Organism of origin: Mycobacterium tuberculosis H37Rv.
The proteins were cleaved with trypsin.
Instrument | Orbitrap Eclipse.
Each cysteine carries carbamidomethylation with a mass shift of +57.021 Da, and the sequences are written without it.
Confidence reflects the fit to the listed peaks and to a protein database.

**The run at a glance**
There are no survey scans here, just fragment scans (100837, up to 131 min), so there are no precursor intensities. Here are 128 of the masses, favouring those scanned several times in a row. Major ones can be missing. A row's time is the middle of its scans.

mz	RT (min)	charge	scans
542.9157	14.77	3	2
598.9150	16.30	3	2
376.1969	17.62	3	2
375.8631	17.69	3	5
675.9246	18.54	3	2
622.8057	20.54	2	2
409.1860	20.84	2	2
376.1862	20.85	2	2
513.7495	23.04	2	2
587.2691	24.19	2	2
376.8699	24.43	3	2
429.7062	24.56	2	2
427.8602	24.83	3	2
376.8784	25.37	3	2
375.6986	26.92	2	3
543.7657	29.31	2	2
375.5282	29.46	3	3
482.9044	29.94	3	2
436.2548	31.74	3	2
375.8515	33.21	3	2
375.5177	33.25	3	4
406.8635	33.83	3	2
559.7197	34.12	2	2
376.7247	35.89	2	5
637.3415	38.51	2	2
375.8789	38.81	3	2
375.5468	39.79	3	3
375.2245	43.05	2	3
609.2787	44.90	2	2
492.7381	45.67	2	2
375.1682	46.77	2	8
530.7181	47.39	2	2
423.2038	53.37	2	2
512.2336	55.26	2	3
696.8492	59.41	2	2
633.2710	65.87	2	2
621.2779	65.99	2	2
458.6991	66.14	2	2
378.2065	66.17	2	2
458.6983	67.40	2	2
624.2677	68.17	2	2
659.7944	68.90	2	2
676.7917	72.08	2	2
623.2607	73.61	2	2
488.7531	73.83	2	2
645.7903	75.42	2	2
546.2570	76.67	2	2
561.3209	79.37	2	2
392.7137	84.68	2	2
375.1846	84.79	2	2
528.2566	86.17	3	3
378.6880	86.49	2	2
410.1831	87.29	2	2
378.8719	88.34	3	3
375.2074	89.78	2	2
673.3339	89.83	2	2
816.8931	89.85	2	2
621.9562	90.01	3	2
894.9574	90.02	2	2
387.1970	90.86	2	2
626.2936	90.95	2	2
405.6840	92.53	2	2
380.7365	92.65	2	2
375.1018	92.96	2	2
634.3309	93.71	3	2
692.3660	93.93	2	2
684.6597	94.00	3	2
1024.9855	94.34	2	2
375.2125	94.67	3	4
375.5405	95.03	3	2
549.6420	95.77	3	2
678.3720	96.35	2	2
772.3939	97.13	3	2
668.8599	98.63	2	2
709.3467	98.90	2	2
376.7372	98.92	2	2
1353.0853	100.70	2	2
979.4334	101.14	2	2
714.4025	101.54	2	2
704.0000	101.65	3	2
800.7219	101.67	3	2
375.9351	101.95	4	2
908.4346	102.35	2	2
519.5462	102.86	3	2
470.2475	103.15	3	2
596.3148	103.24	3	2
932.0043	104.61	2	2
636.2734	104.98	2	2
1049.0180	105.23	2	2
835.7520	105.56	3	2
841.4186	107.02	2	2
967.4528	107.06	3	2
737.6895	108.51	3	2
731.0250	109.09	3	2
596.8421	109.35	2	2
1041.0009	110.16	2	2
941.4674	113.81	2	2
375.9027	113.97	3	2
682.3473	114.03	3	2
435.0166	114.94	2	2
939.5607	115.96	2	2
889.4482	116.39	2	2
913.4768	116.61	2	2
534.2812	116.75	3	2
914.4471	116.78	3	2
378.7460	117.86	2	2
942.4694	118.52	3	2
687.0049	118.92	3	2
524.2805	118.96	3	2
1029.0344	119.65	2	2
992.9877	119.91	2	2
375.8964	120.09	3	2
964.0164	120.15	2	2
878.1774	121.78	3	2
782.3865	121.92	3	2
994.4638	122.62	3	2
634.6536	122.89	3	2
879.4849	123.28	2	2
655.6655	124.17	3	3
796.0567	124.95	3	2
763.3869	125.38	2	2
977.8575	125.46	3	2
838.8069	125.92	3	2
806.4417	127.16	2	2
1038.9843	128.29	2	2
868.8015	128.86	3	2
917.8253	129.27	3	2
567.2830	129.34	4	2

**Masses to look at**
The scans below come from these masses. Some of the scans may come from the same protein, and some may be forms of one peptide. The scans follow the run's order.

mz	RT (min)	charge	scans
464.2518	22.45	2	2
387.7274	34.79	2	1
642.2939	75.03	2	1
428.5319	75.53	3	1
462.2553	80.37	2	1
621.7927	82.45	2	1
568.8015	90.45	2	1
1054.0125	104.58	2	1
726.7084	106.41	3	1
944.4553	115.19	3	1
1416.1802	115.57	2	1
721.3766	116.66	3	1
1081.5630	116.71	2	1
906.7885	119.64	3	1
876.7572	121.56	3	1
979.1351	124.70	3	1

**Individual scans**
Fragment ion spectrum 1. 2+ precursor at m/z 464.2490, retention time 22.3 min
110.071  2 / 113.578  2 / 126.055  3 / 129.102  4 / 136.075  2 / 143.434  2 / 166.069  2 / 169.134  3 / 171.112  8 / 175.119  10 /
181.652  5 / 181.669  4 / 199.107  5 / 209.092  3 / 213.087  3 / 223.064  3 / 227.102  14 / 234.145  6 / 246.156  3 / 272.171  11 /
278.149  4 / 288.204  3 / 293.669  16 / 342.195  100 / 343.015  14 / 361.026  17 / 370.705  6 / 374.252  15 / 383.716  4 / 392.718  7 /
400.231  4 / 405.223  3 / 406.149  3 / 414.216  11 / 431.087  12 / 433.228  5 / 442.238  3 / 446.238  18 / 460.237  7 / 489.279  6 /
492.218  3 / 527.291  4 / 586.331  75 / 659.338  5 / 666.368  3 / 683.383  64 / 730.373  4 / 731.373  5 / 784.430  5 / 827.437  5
Ranking:
- (+42.01)-TTPPDKAR 99%
Source protein: Uncharacterized protein Rv2271 (Rv2271, P9WLF7)
Marked peaks:
- 171.112: int TP-CO
- 175.119: y1
- 199.107: int TP
- 213.087: int PD
- 227.102: b2-H2O
- 246.156: y2
- 293.669: y5(2+)
- 342.195: y6(2+)
- 374.252: y3
- 383.716: y7-H2O(2+)
- 392.718: y7(2+)
- 489.279: y4
- 586.331: y5
- 683.383: y6
- 784.430: y7

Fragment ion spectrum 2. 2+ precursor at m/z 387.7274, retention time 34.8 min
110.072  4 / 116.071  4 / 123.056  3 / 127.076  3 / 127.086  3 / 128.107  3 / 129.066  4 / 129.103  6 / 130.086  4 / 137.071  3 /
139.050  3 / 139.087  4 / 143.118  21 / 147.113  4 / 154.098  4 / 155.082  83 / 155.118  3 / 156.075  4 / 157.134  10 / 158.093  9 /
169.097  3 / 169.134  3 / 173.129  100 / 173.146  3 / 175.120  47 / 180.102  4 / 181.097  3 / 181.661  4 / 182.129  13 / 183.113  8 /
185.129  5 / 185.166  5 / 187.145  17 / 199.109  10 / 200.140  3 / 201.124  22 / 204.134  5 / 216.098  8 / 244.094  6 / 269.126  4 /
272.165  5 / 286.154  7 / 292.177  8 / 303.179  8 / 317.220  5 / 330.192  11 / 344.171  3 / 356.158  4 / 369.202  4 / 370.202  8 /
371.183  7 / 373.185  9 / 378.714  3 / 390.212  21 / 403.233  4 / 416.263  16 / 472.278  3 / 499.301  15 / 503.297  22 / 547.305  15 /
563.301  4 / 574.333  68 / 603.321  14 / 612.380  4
Ranking:
- SLAISQR 99%
Source protein: Beta-carbonic anhydrase 1 (mtcA1, P9WPJ7)
Marked peaks:
- 157.134: int LA-CO
- 158.093: y1-NH3
- 173.129: a2
- 175.120: y1
- 183.113: b2-H2O
- 185.129: int LA
- 201.124: b2
- 216.098: int SQ
- 272.165: b3
- 286.154: y2-NH3
- 303.179: y2
- 373.185: y3-NH3
- 390.212: y3
- 472.278: b5
- 503.297: y4
- 574.333: y5

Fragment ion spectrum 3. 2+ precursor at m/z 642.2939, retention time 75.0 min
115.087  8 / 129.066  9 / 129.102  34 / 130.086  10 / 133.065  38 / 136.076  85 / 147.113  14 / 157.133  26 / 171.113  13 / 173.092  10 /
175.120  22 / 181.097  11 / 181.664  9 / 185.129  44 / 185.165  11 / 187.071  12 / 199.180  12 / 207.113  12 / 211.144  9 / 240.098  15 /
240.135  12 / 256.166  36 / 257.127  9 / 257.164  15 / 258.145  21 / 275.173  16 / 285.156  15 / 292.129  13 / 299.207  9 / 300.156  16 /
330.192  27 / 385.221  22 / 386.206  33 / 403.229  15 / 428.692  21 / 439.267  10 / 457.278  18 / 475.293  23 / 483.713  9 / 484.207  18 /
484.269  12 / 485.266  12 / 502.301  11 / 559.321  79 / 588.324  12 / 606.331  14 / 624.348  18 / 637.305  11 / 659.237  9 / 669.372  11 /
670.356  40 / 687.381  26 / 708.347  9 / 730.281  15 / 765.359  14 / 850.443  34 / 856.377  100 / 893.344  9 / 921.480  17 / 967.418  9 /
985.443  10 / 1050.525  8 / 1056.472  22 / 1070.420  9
Ranking:
- LGEQPCDHTAR 99%
Source protein: Uncharacterized protein Rv2271 (Rv2271, P9WLF7)
Marked peaks:
- 171.113: b2
- 175.120: y1
- 300.156: b3
- 428.692: y7(2+)
- 483.713: y8-H2O(2+)
- 484.207: y8-NH3(2+)
- 484.269: y4
- 856.377: y7
- 967.418: y8-NH3

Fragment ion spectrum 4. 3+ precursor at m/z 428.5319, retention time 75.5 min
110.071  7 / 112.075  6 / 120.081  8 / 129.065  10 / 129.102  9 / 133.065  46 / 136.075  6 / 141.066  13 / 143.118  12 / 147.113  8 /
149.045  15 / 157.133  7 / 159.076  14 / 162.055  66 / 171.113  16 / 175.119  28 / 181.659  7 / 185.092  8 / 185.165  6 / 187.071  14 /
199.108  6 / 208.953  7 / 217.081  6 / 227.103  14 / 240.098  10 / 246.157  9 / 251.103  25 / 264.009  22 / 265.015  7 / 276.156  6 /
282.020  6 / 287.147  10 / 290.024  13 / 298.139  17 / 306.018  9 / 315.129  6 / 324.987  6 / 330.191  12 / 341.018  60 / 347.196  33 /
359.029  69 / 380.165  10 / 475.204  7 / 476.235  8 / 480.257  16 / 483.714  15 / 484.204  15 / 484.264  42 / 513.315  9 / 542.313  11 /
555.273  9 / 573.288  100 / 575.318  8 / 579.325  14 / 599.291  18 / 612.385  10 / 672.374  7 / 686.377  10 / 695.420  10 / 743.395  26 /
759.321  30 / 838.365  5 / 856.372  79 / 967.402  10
The same neutral mass as scan 3, in a different charge state and at about the same time. The peaks in common include scan 3's b2, y1, y4 and y7.
Ranking:
- LGEQPCDHTAR 99%
Source protein: Uncharacterized protein Rv2271 (Rv2271, P9WLF7)
Marked peaks:
- 110.071: imm H
- 143.118: a2
- 171.113: b2
- 175.119: y1
- 246.157: y2
- 315.129: int GEQ
- 380.165: y6(2+)
- 483.714: y8-H2O(2+)
- 484.204: y8-NH3(2+)
- 484.264: y4
- 599.291: y5
- 759.321: y6
- 838.365: y7-H2O
- 856.372: y7
- 967.402: y8-NH3

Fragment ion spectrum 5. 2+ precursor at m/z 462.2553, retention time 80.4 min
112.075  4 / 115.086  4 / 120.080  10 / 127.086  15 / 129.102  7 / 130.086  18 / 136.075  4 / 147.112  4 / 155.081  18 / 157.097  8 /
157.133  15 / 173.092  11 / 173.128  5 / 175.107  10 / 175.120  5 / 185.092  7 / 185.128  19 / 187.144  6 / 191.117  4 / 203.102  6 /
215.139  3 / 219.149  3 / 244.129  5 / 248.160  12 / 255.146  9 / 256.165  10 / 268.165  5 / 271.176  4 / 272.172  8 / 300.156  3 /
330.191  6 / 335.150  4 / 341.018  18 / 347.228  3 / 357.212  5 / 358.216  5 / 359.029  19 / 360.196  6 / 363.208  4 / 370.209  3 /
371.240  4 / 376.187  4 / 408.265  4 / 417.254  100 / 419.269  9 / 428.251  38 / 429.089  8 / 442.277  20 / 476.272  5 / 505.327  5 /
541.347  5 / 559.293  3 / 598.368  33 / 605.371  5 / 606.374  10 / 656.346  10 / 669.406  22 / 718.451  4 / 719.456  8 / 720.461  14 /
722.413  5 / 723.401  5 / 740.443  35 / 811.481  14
Ranking:
- GPLPMPPSK 99%
Source protein: Beta-carbonic anhydrase 1 (mtcA1, P9WPJ7)
Marked peaks:
- 127.086: a2
- 129.102: y1-H2O
- 130.086: y1-NH3
- 147.112: y1
- 155.081: b2
- 268.165: b3
- 428.251: y4
- 559.293: y5
- 656.346: y6
Likely interfering peptide: LAAAGVAVPR (2+), giving y1 175.120, b2 185.128, b3 256.165, y2 272.172, y3 371.240, y4 442.277, y5 541.347, y6 598.368, y7 669.406, y8 740.443, y9 811.481

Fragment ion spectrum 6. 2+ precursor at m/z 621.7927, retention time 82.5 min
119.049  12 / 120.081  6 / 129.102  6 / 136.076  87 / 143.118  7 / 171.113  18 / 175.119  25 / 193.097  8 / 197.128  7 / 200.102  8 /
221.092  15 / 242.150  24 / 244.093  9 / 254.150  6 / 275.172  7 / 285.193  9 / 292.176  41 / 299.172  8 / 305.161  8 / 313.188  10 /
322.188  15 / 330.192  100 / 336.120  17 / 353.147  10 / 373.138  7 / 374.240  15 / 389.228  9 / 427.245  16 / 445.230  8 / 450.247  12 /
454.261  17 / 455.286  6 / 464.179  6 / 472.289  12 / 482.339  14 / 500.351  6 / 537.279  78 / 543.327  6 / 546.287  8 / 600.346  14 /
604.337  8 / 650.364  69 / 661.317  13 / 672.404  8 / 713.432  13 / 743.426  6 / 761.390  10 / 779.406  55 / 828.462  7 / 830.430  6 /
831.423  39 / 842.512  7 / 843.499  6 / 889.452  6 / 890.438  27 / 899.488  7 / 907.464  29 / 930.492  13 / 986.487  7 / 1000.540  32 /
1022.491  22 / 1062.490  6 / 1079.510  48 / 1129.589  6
Ranking:
- YGDQEISQFR 99%
Source protein: Steroid 3-ketoacyl-CoA thiolase FadA6 (fadA6, I6XHJ3)
Marked peaks:
- 120.081: imm F
- 136.076: imm Y
- 175.119: y1
- 193.097: a2
- 221.092: b2
- 244.093: int DQ
- 305.161: y2-NH3
- 322.188: y2
- 336.120: b3
- 373.138: int DQE
- 445.230: y7-H2O(2+)
- 450.247: y3
- 464.179: b4
- 537.279: y4
- 650.364: y5
- 761.390: y6-H2O
- 779.406: y6
- 889.452: y7-H2O
- 890.438: y7-NH3
- 907.464: y7
- 1022.491: y8
- 1062.490: y9-NH3
- 1079.510: y9

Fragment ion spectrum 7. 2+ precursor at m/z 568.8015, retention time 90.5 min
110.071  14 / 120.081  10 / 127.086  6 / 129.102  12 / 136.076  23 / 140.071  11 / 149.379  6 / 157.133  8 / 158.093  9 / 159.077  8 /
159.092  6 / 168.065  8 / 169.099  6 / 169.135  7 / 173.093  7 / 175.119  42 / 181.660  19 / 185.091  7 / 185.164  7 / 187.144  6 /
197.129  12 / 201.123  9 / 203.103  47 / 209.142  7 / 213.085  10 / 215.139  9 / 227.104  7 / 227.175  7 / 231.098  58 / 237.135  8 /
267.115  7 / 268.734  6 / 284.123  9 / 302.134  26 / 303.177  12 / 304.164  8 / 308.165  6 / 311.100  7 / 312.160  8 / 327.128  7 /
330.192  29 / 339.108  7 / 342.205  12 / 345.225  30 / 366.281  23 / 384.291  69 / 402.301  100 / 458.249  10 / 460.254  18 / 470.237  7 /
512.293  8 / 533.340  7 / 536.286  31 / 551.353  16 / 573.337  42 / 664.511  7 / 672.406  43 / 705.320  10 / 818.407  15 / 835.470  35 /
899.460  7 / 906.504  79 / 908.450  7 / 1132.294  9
Ranking:
- TEAYVIDAVR 99%
Source protein: Steroid 3-ketoacyl-CoA thiolase FadA6 (fadA6, I6XHJ3)
Marked peaks:
- 136.076: imm Y
- 158.093: y1-NH3
- 175.119: y1
- 203.103: a2
- 213.085: b2-H2O
- 231.098: b2
- 284.123: b3-H2O
- 302.134: b3
- 345.225: y3
- 460.254: y4
- 573.337: y5
- 672.406: y6
- 835.470: y7
- 906.504: y8

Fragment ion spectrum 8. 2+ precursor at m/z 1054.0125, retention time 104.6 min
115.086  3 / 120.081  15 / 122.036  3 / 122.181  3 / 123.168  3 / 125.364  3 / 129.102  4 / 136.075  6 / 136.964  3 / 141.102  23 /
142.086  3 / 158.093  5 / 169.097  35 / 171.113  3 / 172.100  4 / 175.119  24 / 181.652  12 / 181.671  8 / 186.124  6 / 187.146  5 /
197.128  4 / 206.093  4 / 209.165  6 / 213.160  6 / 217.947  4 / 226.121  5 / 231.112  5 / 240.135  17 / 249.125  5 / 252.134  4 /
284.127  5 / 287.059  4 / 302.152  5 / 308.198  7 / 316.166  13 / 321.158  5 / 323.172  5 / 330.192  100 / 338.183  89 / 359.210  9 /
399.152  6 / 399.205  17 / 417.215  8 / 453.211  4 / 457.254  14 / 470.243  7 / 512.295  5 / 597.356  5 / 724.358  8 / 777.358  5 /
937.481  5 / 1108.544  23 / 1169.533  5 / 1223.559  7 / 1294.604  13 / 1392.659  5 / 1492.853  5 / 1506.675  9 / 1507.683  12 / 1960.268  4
Ranking:
- APAFTLPDADGNNVSLADYR 99%
Source protein: Putative peroxiredoxin Rv2521 (bcp, P9WIE1)
Marked peaks:
- 120.081: imm F
- 136.075: imm Y
- 141.102: a2
- 158.093: y1-NH3
- 169.097: b2
- 175.119: y1
- 231.112: int FT-H2O
- 240.135: b3
- 249.125: int FT
- 316.166: int PAF
- 321.158: y2-NH3
- 338.183: y2
- 399.152: int PDAD
- 417.215: int PAFT
- 453.211: y3
- 470.243: b5-H2O
- 724.358: y6
- 937.481: y8
- 1108.544: y10
- 1223.559: y11
- 1294.604: y12
- 1506.675: y14
- 1507.683: y14 M+1

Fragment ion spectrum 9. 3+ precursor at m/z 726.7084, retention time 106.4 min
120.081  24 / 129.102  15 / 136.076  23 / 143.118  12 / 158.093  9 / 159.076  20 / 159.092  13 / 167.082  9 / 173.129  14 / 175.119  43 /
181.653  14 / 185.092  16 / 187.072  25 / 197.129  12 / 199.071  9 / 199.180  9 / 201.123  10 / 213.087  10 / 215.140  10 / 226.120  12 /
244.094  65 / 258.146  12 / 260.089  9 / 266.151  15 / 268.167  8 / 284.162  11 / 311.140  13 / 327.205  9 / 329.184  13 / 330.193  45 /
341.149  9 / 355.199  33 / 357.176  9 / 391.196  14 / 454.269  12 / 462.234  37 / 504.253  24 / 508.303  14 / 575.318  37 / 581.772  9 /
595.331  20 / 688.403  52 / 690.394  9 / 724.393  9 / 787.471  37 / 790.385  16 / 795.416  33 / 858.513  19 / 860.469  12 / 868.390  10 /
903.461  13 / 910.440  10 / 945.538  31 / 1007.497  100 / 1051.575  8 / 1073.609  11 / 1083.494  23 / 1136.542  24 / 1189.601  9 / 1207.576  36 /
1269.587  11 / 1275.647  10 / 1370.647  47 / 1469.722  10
Ranking:
- LTAAM(+15.99)ASQISDGASAVLLASER 99%
Source protein: Steroid 3-ketoacyl-CoA thiolase FadA6 (fadA6, I6XHJ3)
Marked peaks:
- 158.093: y1-NH3
- 175.119: y1
- 197.129: b2-H2O
- 215.140: b2
- 258.146: int SAV
- 260.089: int SDG
- 268.167: b3-H2O
- 329.184: int SQI
- 391.196: y3
- 462.234: y4
- 504.253: b5
- 575.318: y5
- 688.403: y6
- 787.471: y7
- 790.385: b8
- 858.513: y8
- 903.461: b9
- 945.538: y9
- 1073.609: y11
- 1275.647: y13
Likely interfering peptide: DAGLPSVAVYAEPDAESPHVR (3+), giving b2 187.072, b3 244.094, b4 357.176, y4 508.303, y5 595.331, y7 795.416, y8 910.440, y9 1007.497, y10 1136.542, y11 1207.576, y12 1370.647

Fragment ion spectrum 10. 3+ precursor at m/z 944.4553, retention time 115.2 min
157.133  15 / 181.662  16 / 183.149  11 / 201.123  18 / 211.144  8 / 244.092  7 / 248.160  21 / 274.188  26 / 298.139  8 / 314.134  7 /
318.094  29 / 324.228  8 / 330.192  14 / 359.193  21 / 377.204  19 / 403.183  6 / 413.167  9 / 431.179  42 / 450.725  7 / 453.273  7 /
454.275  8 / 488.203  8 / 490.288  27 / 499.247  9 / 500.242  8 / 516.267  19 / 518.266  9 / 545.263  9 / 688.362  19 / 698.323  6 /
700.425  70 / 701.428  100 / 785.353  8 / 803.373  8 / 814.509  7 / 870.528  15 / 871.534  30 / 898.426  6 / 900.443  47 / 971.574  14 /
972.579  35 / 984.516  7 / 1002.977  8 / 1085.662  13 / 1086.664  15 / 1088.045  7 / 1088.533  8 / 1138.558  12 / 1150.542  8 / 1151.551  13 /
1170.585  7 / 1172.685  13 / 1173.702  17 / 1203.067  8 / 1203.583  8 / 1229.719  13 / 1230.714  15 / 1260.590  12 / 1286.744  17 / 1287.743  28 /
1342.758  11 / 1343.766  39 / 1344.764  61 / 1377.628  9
Ranking:
- AIQDETGIRPTWSPESYPDAVEDVR 90%
Source protein: Beta-carbonic anhydrase 1 (mtcA1, P9WPJ7)
Marked peaks:
- 157.133: a2
- 274.188: y2
- 450.725: y8(2+)
- 500.242: y4-H2O
- 518.266: y4
- 688.362: y6
- 900.443: y8
- 984.516: b9
- 1150.542: y10
Likely interfering peptide: LSDDLGGGSLTGLPIIETK (2+), giving b2 201.123, y2 248.160, y3 377.204, b4 431.179, y4 490.288, y6 700.425, y8 870.528, y9 971.574, y14 1342.758

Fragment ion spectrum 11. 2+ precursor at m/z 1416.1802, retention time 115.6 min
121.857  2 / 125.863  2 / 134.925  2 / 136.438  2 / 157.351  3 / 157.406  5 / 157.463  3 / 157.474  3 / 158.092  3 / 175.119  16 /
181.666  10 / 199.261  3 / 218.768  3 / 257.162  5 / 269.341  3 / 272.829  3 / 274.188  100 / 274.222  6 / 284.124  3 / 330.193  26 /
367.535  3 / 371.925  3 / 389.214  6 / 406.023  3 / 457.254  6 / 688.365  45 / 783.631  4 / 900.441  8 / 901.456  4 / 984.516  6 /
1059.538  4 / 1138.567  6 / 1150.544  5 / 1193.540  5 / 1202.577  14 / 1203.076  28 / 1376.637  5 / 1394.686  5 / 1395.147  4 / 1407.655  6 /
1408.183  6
Same neutral mass as scan 10, at another charge and at about the same time. Recurring here: scan 10's b9, y2, y6, y8 and y10.
Ranking:
- AIQDETGIRPTWSPESYPDAVEDVR 90%
Source protein: Beta-carbonic anhydrase 1 (mtcA1, P9WPJ7)
Marked peaks:
- 158.092: y1-NH3
- 175.119: y1
- 257.162: y2-NH3
- 274.188: y2
- 284.124: int PDA
- 389.214: y3
- 688.365: y6
- 900.441: y8
- 984.516: b9
- 1150.544: y10
- 1202.577: y21(2+)
- 1203.076: y21(2+) M+1
- 1376.637: y12
- 1407.655: p-NH3(2+)

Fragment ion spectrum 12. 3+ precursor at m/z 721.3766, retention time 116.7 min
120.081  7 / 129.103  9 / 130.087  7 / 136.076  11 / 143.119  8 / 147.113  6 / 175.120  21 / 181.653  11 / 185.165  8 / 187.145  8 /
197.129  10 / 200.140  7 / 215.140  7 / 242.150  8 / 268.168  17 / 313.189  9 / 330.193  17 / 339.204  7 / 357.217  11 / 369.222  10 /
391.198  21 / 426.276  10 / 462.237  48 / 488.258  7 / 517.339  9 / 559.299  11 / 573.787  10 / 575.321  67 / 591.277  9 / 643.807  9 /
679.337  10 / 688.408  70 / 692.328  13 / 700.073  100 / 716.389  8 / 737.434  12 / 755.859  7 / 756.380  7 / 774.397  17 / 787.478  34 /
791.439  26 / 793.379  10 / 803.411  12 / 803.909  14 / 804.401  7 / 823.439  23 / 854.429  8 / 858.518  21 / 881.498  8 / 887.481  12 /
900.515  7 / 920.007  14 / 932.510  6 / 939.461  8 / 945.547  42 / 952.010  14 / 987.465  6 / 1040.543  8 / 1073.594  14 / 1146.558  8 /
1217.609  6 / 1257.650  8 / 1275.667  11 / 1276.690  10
Compared with scan 9, this peptide measures about 16.00 Da lighter. Recurring here: scan 9's y4, y5, y6, y7, y8, y9, y11 and y13. Shifted by that mass: that scan's b5 to 488.258, b8 to 774.397, b9 to 887.481.
Ranking:
- LTAAMASQISDGASAVLLASER 99%
Source protein: Steroid 3-ketoacyl-CoA thiolase FadA6 (fadA6, I6XHJ3)
Marked peaks:
- 175.120: y1
- 187.145: a2
- 197.129: b2-H2O
- 215.140: b2
- 242.150: int QI
- 268.168: b3-H2O
- 339.204: b4-H2O
- 357.217: b4
- 391.198: y3
- 462.237: y4
- 488.258: b5
- 559.299: b6
- 575.321: y5
- 688.408: y6
- 756.380: b8-H2O
- 774.397: b8
- 787.478: y7
- 858.518: y8
- 887.481: b9
- 945.547: y9
- 1073.594: y11
- 1146.558: b12
- 1217.609: b13
- 1257.650: y13-H2O
- 1275.667: y13

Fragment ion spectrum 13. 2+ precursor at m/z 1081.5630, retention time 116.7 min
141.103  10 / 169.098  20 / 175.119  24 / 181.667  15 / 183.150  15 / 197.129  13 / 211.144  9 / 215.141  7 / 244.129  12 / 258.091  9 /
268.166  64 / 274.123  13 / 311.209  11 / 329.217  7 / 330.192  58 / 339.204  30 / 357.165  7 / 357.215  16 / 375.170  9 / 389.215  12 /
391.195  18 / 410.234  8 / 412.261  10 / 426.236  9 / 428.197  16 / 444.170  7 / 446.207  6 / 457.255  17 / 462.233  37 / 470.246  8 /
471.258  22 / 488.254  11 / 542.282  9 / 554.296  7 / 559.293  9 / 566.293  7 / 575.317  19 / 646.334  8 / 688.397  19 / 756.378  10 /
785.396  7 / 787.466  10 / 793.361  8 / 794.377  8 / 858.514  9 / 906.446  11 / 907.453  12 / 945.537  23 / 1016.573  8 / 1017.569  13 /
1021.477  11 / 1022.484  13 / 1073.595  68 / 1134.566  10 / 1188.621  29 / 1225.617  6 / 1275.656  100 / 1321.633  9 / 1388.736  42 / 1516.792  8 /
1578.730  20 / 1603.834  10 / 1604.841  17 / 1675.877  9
The same neutral mass as scan 12, at another charge and at about the same time. The peaks in common include scan 12's y4, y5, y6, y7, y8, y9, y11 and y13.
Ranking:
- LTAAMASQISDGASAVLLASER 99%
Source protein: Steroid 3-ketoacyl-CoA thiolase FadA6 (fadA6, I6XHJ3)
Marked peaks:
- 175.119: y1
- 197.129: b2-H2O
- 215.141: b2
- 244.129: int TAA
- 268.166: b3-H2O
- 274.123: int AAM
- 329.217: a4
- 339.204: b4-H2O
- 357.215: b4
- 375.170: int TAAM
- 391.195: y3
- 462.233: y4
- 470.246: b5-H2O
- 488.254: b5
- 559.293: b6
- 575.317: y5
- 646.334: b7
- 688.397: y6
- 756.378: b8-H2O
- 787.466: y7
- 858.514: y8
- 945.537: y9
- 1016.573: y10
- 1073.595: y11
- 1188.621: y12
- 1275.656: y13
- 1388.736: y14
- 1516.792: y15
- 1603.834: y16
- 1604.841: y16 M+1

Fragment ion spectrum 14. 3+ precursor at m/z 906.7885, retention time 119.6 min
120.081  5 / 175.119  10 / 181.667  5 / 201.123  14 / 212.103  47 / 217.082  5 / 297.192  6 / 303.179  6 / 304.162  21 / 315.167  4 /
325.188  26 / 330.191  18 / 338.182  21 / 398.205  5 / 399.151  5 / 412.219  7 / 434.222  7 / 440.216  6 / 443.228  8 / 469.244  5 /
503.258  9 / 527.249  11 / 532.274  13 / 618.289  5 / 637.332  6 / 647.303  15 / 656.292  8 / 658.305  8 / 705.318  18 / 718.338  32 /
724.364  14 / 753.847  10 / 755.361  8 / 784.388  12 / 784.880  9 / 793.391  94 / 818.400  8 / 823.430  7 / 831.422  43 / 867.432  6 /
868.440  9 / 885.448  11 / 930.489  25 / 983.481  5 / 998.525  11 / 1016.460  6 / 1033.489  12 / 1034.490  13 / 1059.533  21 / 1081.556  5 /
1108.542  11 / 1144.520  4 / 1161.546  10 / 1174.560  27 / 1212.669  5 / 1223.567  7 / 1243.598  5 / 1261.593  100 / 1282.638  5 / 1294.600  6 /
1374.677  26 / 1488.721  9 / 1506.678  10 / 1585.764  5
Compared with scan 8, the neutral mass is about 611.33 Da heavier. Shared peaks include scan 8's y1, y2, y6, y10, y11, y12 and y14.
Ranking:
- LTPGDKAPAFTLPDADGNNVSLADYR 90%
Source protein: Putative peroxiredoxin Rv2521 (bcp, P9WIE1)
Marked peaks:
- 120.081: imm F
- 175.119: y1
- 297.192: int KAP
- 315.167: int DKA
- 338.182: y2
- 398.205: int PGDK
- 399.151: int PDAD
- 412.219: y7(2+)
- 469.244: y8(2+)
- 637.332: y5
- 705.318: y13(2+)
- 724.364: y6
- 753.847: y14(2+)
- 823.430: y7
- 998.525: b10
- 1034.490: y9-NH3
- 1081.556: b11-H2O
- 1108.542: y10
- 1212.669: b12
- 1223.567: y11
- 1243.598: y24-H2O(2+)
- 1294.600: y12
- 1506.678: y14
Likely interfering peptide: DIPNISDEVLADLDER (2+), giving y2 304.162, b4 440.216, y4 532.274, y5 647.303, y6 718.338, b7 755.361, y7 831.422, y8 930.489, y9 1059.533, y10 1174.560, y11 1261.593, y12 1374.677, y13 1488.721, y14 1585.764

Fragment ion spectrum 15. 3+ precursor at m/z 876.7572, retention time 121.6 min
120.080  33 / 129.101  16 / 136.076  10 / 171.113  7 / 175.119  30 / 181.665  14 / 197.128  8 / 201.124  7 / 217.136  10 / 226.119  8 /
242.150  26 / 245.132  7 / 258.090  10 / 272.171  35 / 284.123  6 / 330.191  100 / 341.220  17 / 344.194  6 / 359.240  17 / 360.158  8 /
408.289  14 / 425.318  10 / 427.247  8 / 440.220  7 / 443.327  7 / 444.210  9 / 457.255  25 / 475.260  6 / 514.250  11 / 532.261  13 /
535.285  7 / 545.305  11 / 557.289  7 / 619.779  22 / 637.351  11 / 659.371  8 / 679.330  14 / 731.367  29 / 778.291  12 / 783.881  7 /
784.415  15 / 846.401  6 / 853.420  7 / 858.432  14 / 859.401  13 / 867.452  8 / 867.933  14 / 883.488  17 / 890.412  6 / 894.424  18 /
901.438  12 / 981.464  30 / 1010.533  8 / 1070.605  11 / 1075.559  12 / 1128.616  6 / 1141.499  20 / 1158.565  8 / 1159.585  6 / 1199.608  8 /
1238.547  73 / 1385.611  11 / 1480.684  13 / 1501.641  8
Ranking:
- IQVVTDAGVIMDFPCSYGEADLAR at M+1 99%
Source protein: L,D-transpeptidase 5 (lprQ, P9WKV3)
Marked peaks:
- 120.080: imm F
- 136.076: imm Y
- 175.119: y1
- 242.150: b2
- 341.220: b3
- 359.240: y3
- 360.158: int IMD
- 545.305: y5
- 619.779: y11(2+)
- 731.367: y7
- 784.415: b8
- 883.488: b9
- 894.424: y8
- 981.464: y9
- 1141.499: y10
- 1238.547: y11
- 1385.611: y12

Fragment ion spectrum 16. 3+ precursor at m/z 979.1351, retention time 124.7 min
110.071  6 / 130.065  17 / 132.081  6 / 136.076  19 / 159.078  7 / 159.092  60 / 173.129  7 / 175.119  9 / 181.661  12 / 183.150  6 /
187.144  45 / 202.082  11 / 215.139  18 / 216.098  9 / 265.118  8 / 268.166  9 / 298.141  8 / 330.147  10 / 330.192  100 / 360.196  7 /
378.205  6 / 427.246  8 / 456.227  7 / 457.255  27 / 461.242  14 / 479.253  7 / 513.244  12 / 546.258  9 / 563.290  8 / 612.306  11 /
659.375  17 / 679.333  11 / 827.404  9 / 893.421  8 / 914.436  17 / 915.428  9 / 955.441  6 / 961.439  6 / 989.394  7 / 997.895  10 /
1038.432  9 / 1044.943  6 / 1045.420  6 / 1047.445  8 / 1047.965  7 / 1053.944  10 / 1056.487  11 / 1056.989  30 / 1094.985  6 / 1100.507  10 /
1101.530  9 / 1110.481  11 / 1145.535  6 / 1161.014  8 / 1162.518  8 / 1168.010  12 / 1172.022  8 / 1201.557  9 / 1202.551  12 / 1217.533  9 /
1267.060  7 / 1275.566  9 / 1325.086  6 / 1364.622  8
Ranking:
- TIYTITEPLGYDTTYTWSGSAVGHDGK at M+2 90%
Source protein: L,D-transpeptidase 5 (lprQ, P9WKV3)
Marked peaks:
- 110.071: imm H
- 136.076: imm Y
- 159.092: imm W
- 187.144: a2
- 215.139: b2
- 216.098: int GSA
- 268.166: int PLG
- 298.141: y6-NH3(2+)
- 360.196: b3-H2O
- 378.205: b3
- 456.227: y4
- 461.242: b4-H2O
- 479.253: b4
- 513.244: y5
- 546.258: int PLGYD
- 612.306: y6
- 827.404: y9
- 914.436: y10
- 1047.965: y20-NH3(2+)
- 1056.487: y20(2+)
- 1056.989: y20(2+) M+1
- 1100.507: y11
- 1162.518: y22-H2O(2+)
- 1201.557: y12
- 1202.551: y12 M+1
- 1364.622: y13

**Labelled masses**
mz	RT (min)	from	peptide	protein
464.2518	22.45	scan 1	(+42.01)-TTPPDKAR	Rv2271
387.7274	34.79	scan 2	SLAISQR	mtcA1
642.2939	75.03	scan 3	LGEQPCDHTAR	Rv2271
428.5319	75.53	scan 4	LGEQPCDHTAR	Rv2271
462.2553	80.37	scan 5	GPLPMPPSK	mtcA1
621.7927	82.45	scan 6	YGDQEISQFR	fadA6
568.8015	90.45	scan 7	TEAYVIDAVR	fadA6
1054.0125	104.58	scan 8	APAFTLPDADGNNVSLADYR	bcp
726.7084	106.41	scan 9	LTAAM(+15.99)ASQISDGASAVLLASER	fadA6
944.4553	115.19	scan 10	AIQDETGIRPTWSPESYPDAVEDVR	mtcA1
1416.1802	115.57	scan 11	AIQDETGIRPTWSPESYPDAVEDVR	mtcA1
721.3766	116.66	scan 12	LTAAMASQISDGASAVLLASER	fadA6
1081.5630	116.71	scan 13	LTAAMASQISDGASAVLLASER	fadA6
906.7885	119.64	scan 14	LTPGDKAPAFTLPDADGNNVSLADYR	bcp
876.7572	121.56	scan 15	IQVVTDAGVIMDFPCSYGEADLAR at M+1	lprQ
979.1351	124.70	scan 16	TIYTITEPLGYDTTYTWSGSAVGHDGK at M+2	lprQ

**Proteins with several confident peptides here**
- Scans 1, 3 and 4: 2 peptides of Uncharacterized protein Rv2271 (Rv2271, P9WLF7). These scans cover residues 2-9 and 47-57 of its 99 residues.
- Scans 2, 5, 10 and 11: 3 peptides of Beta-carbonic anhydrase 1 (mtcA1, P9WPJ7). These scans cover residues 20-28, 70-76 and 104-128 of its 163 residues.
- Scans 6, 7, 9, 12 and 13: 3 peptides of Steroid 3-ketoacyl-CoA thiolase FadA6 (fadA6, I6XHJ3). These scans cover residues 23-32, 171-180 and 256-277 of its 407 residues.
- Scans 8 and 14: 2 peptides of Putative peroxiredoxin Rv2521 (bcp, P9WIE1). These scans cover residues 7-32 of its 157 residues.
- Scans 15 and 16: 2 peptides of L,D-transpeptidase 5 (lprQ, P9WKV3). These scans cover residues 115-141 and 274-297 of its 451 residues.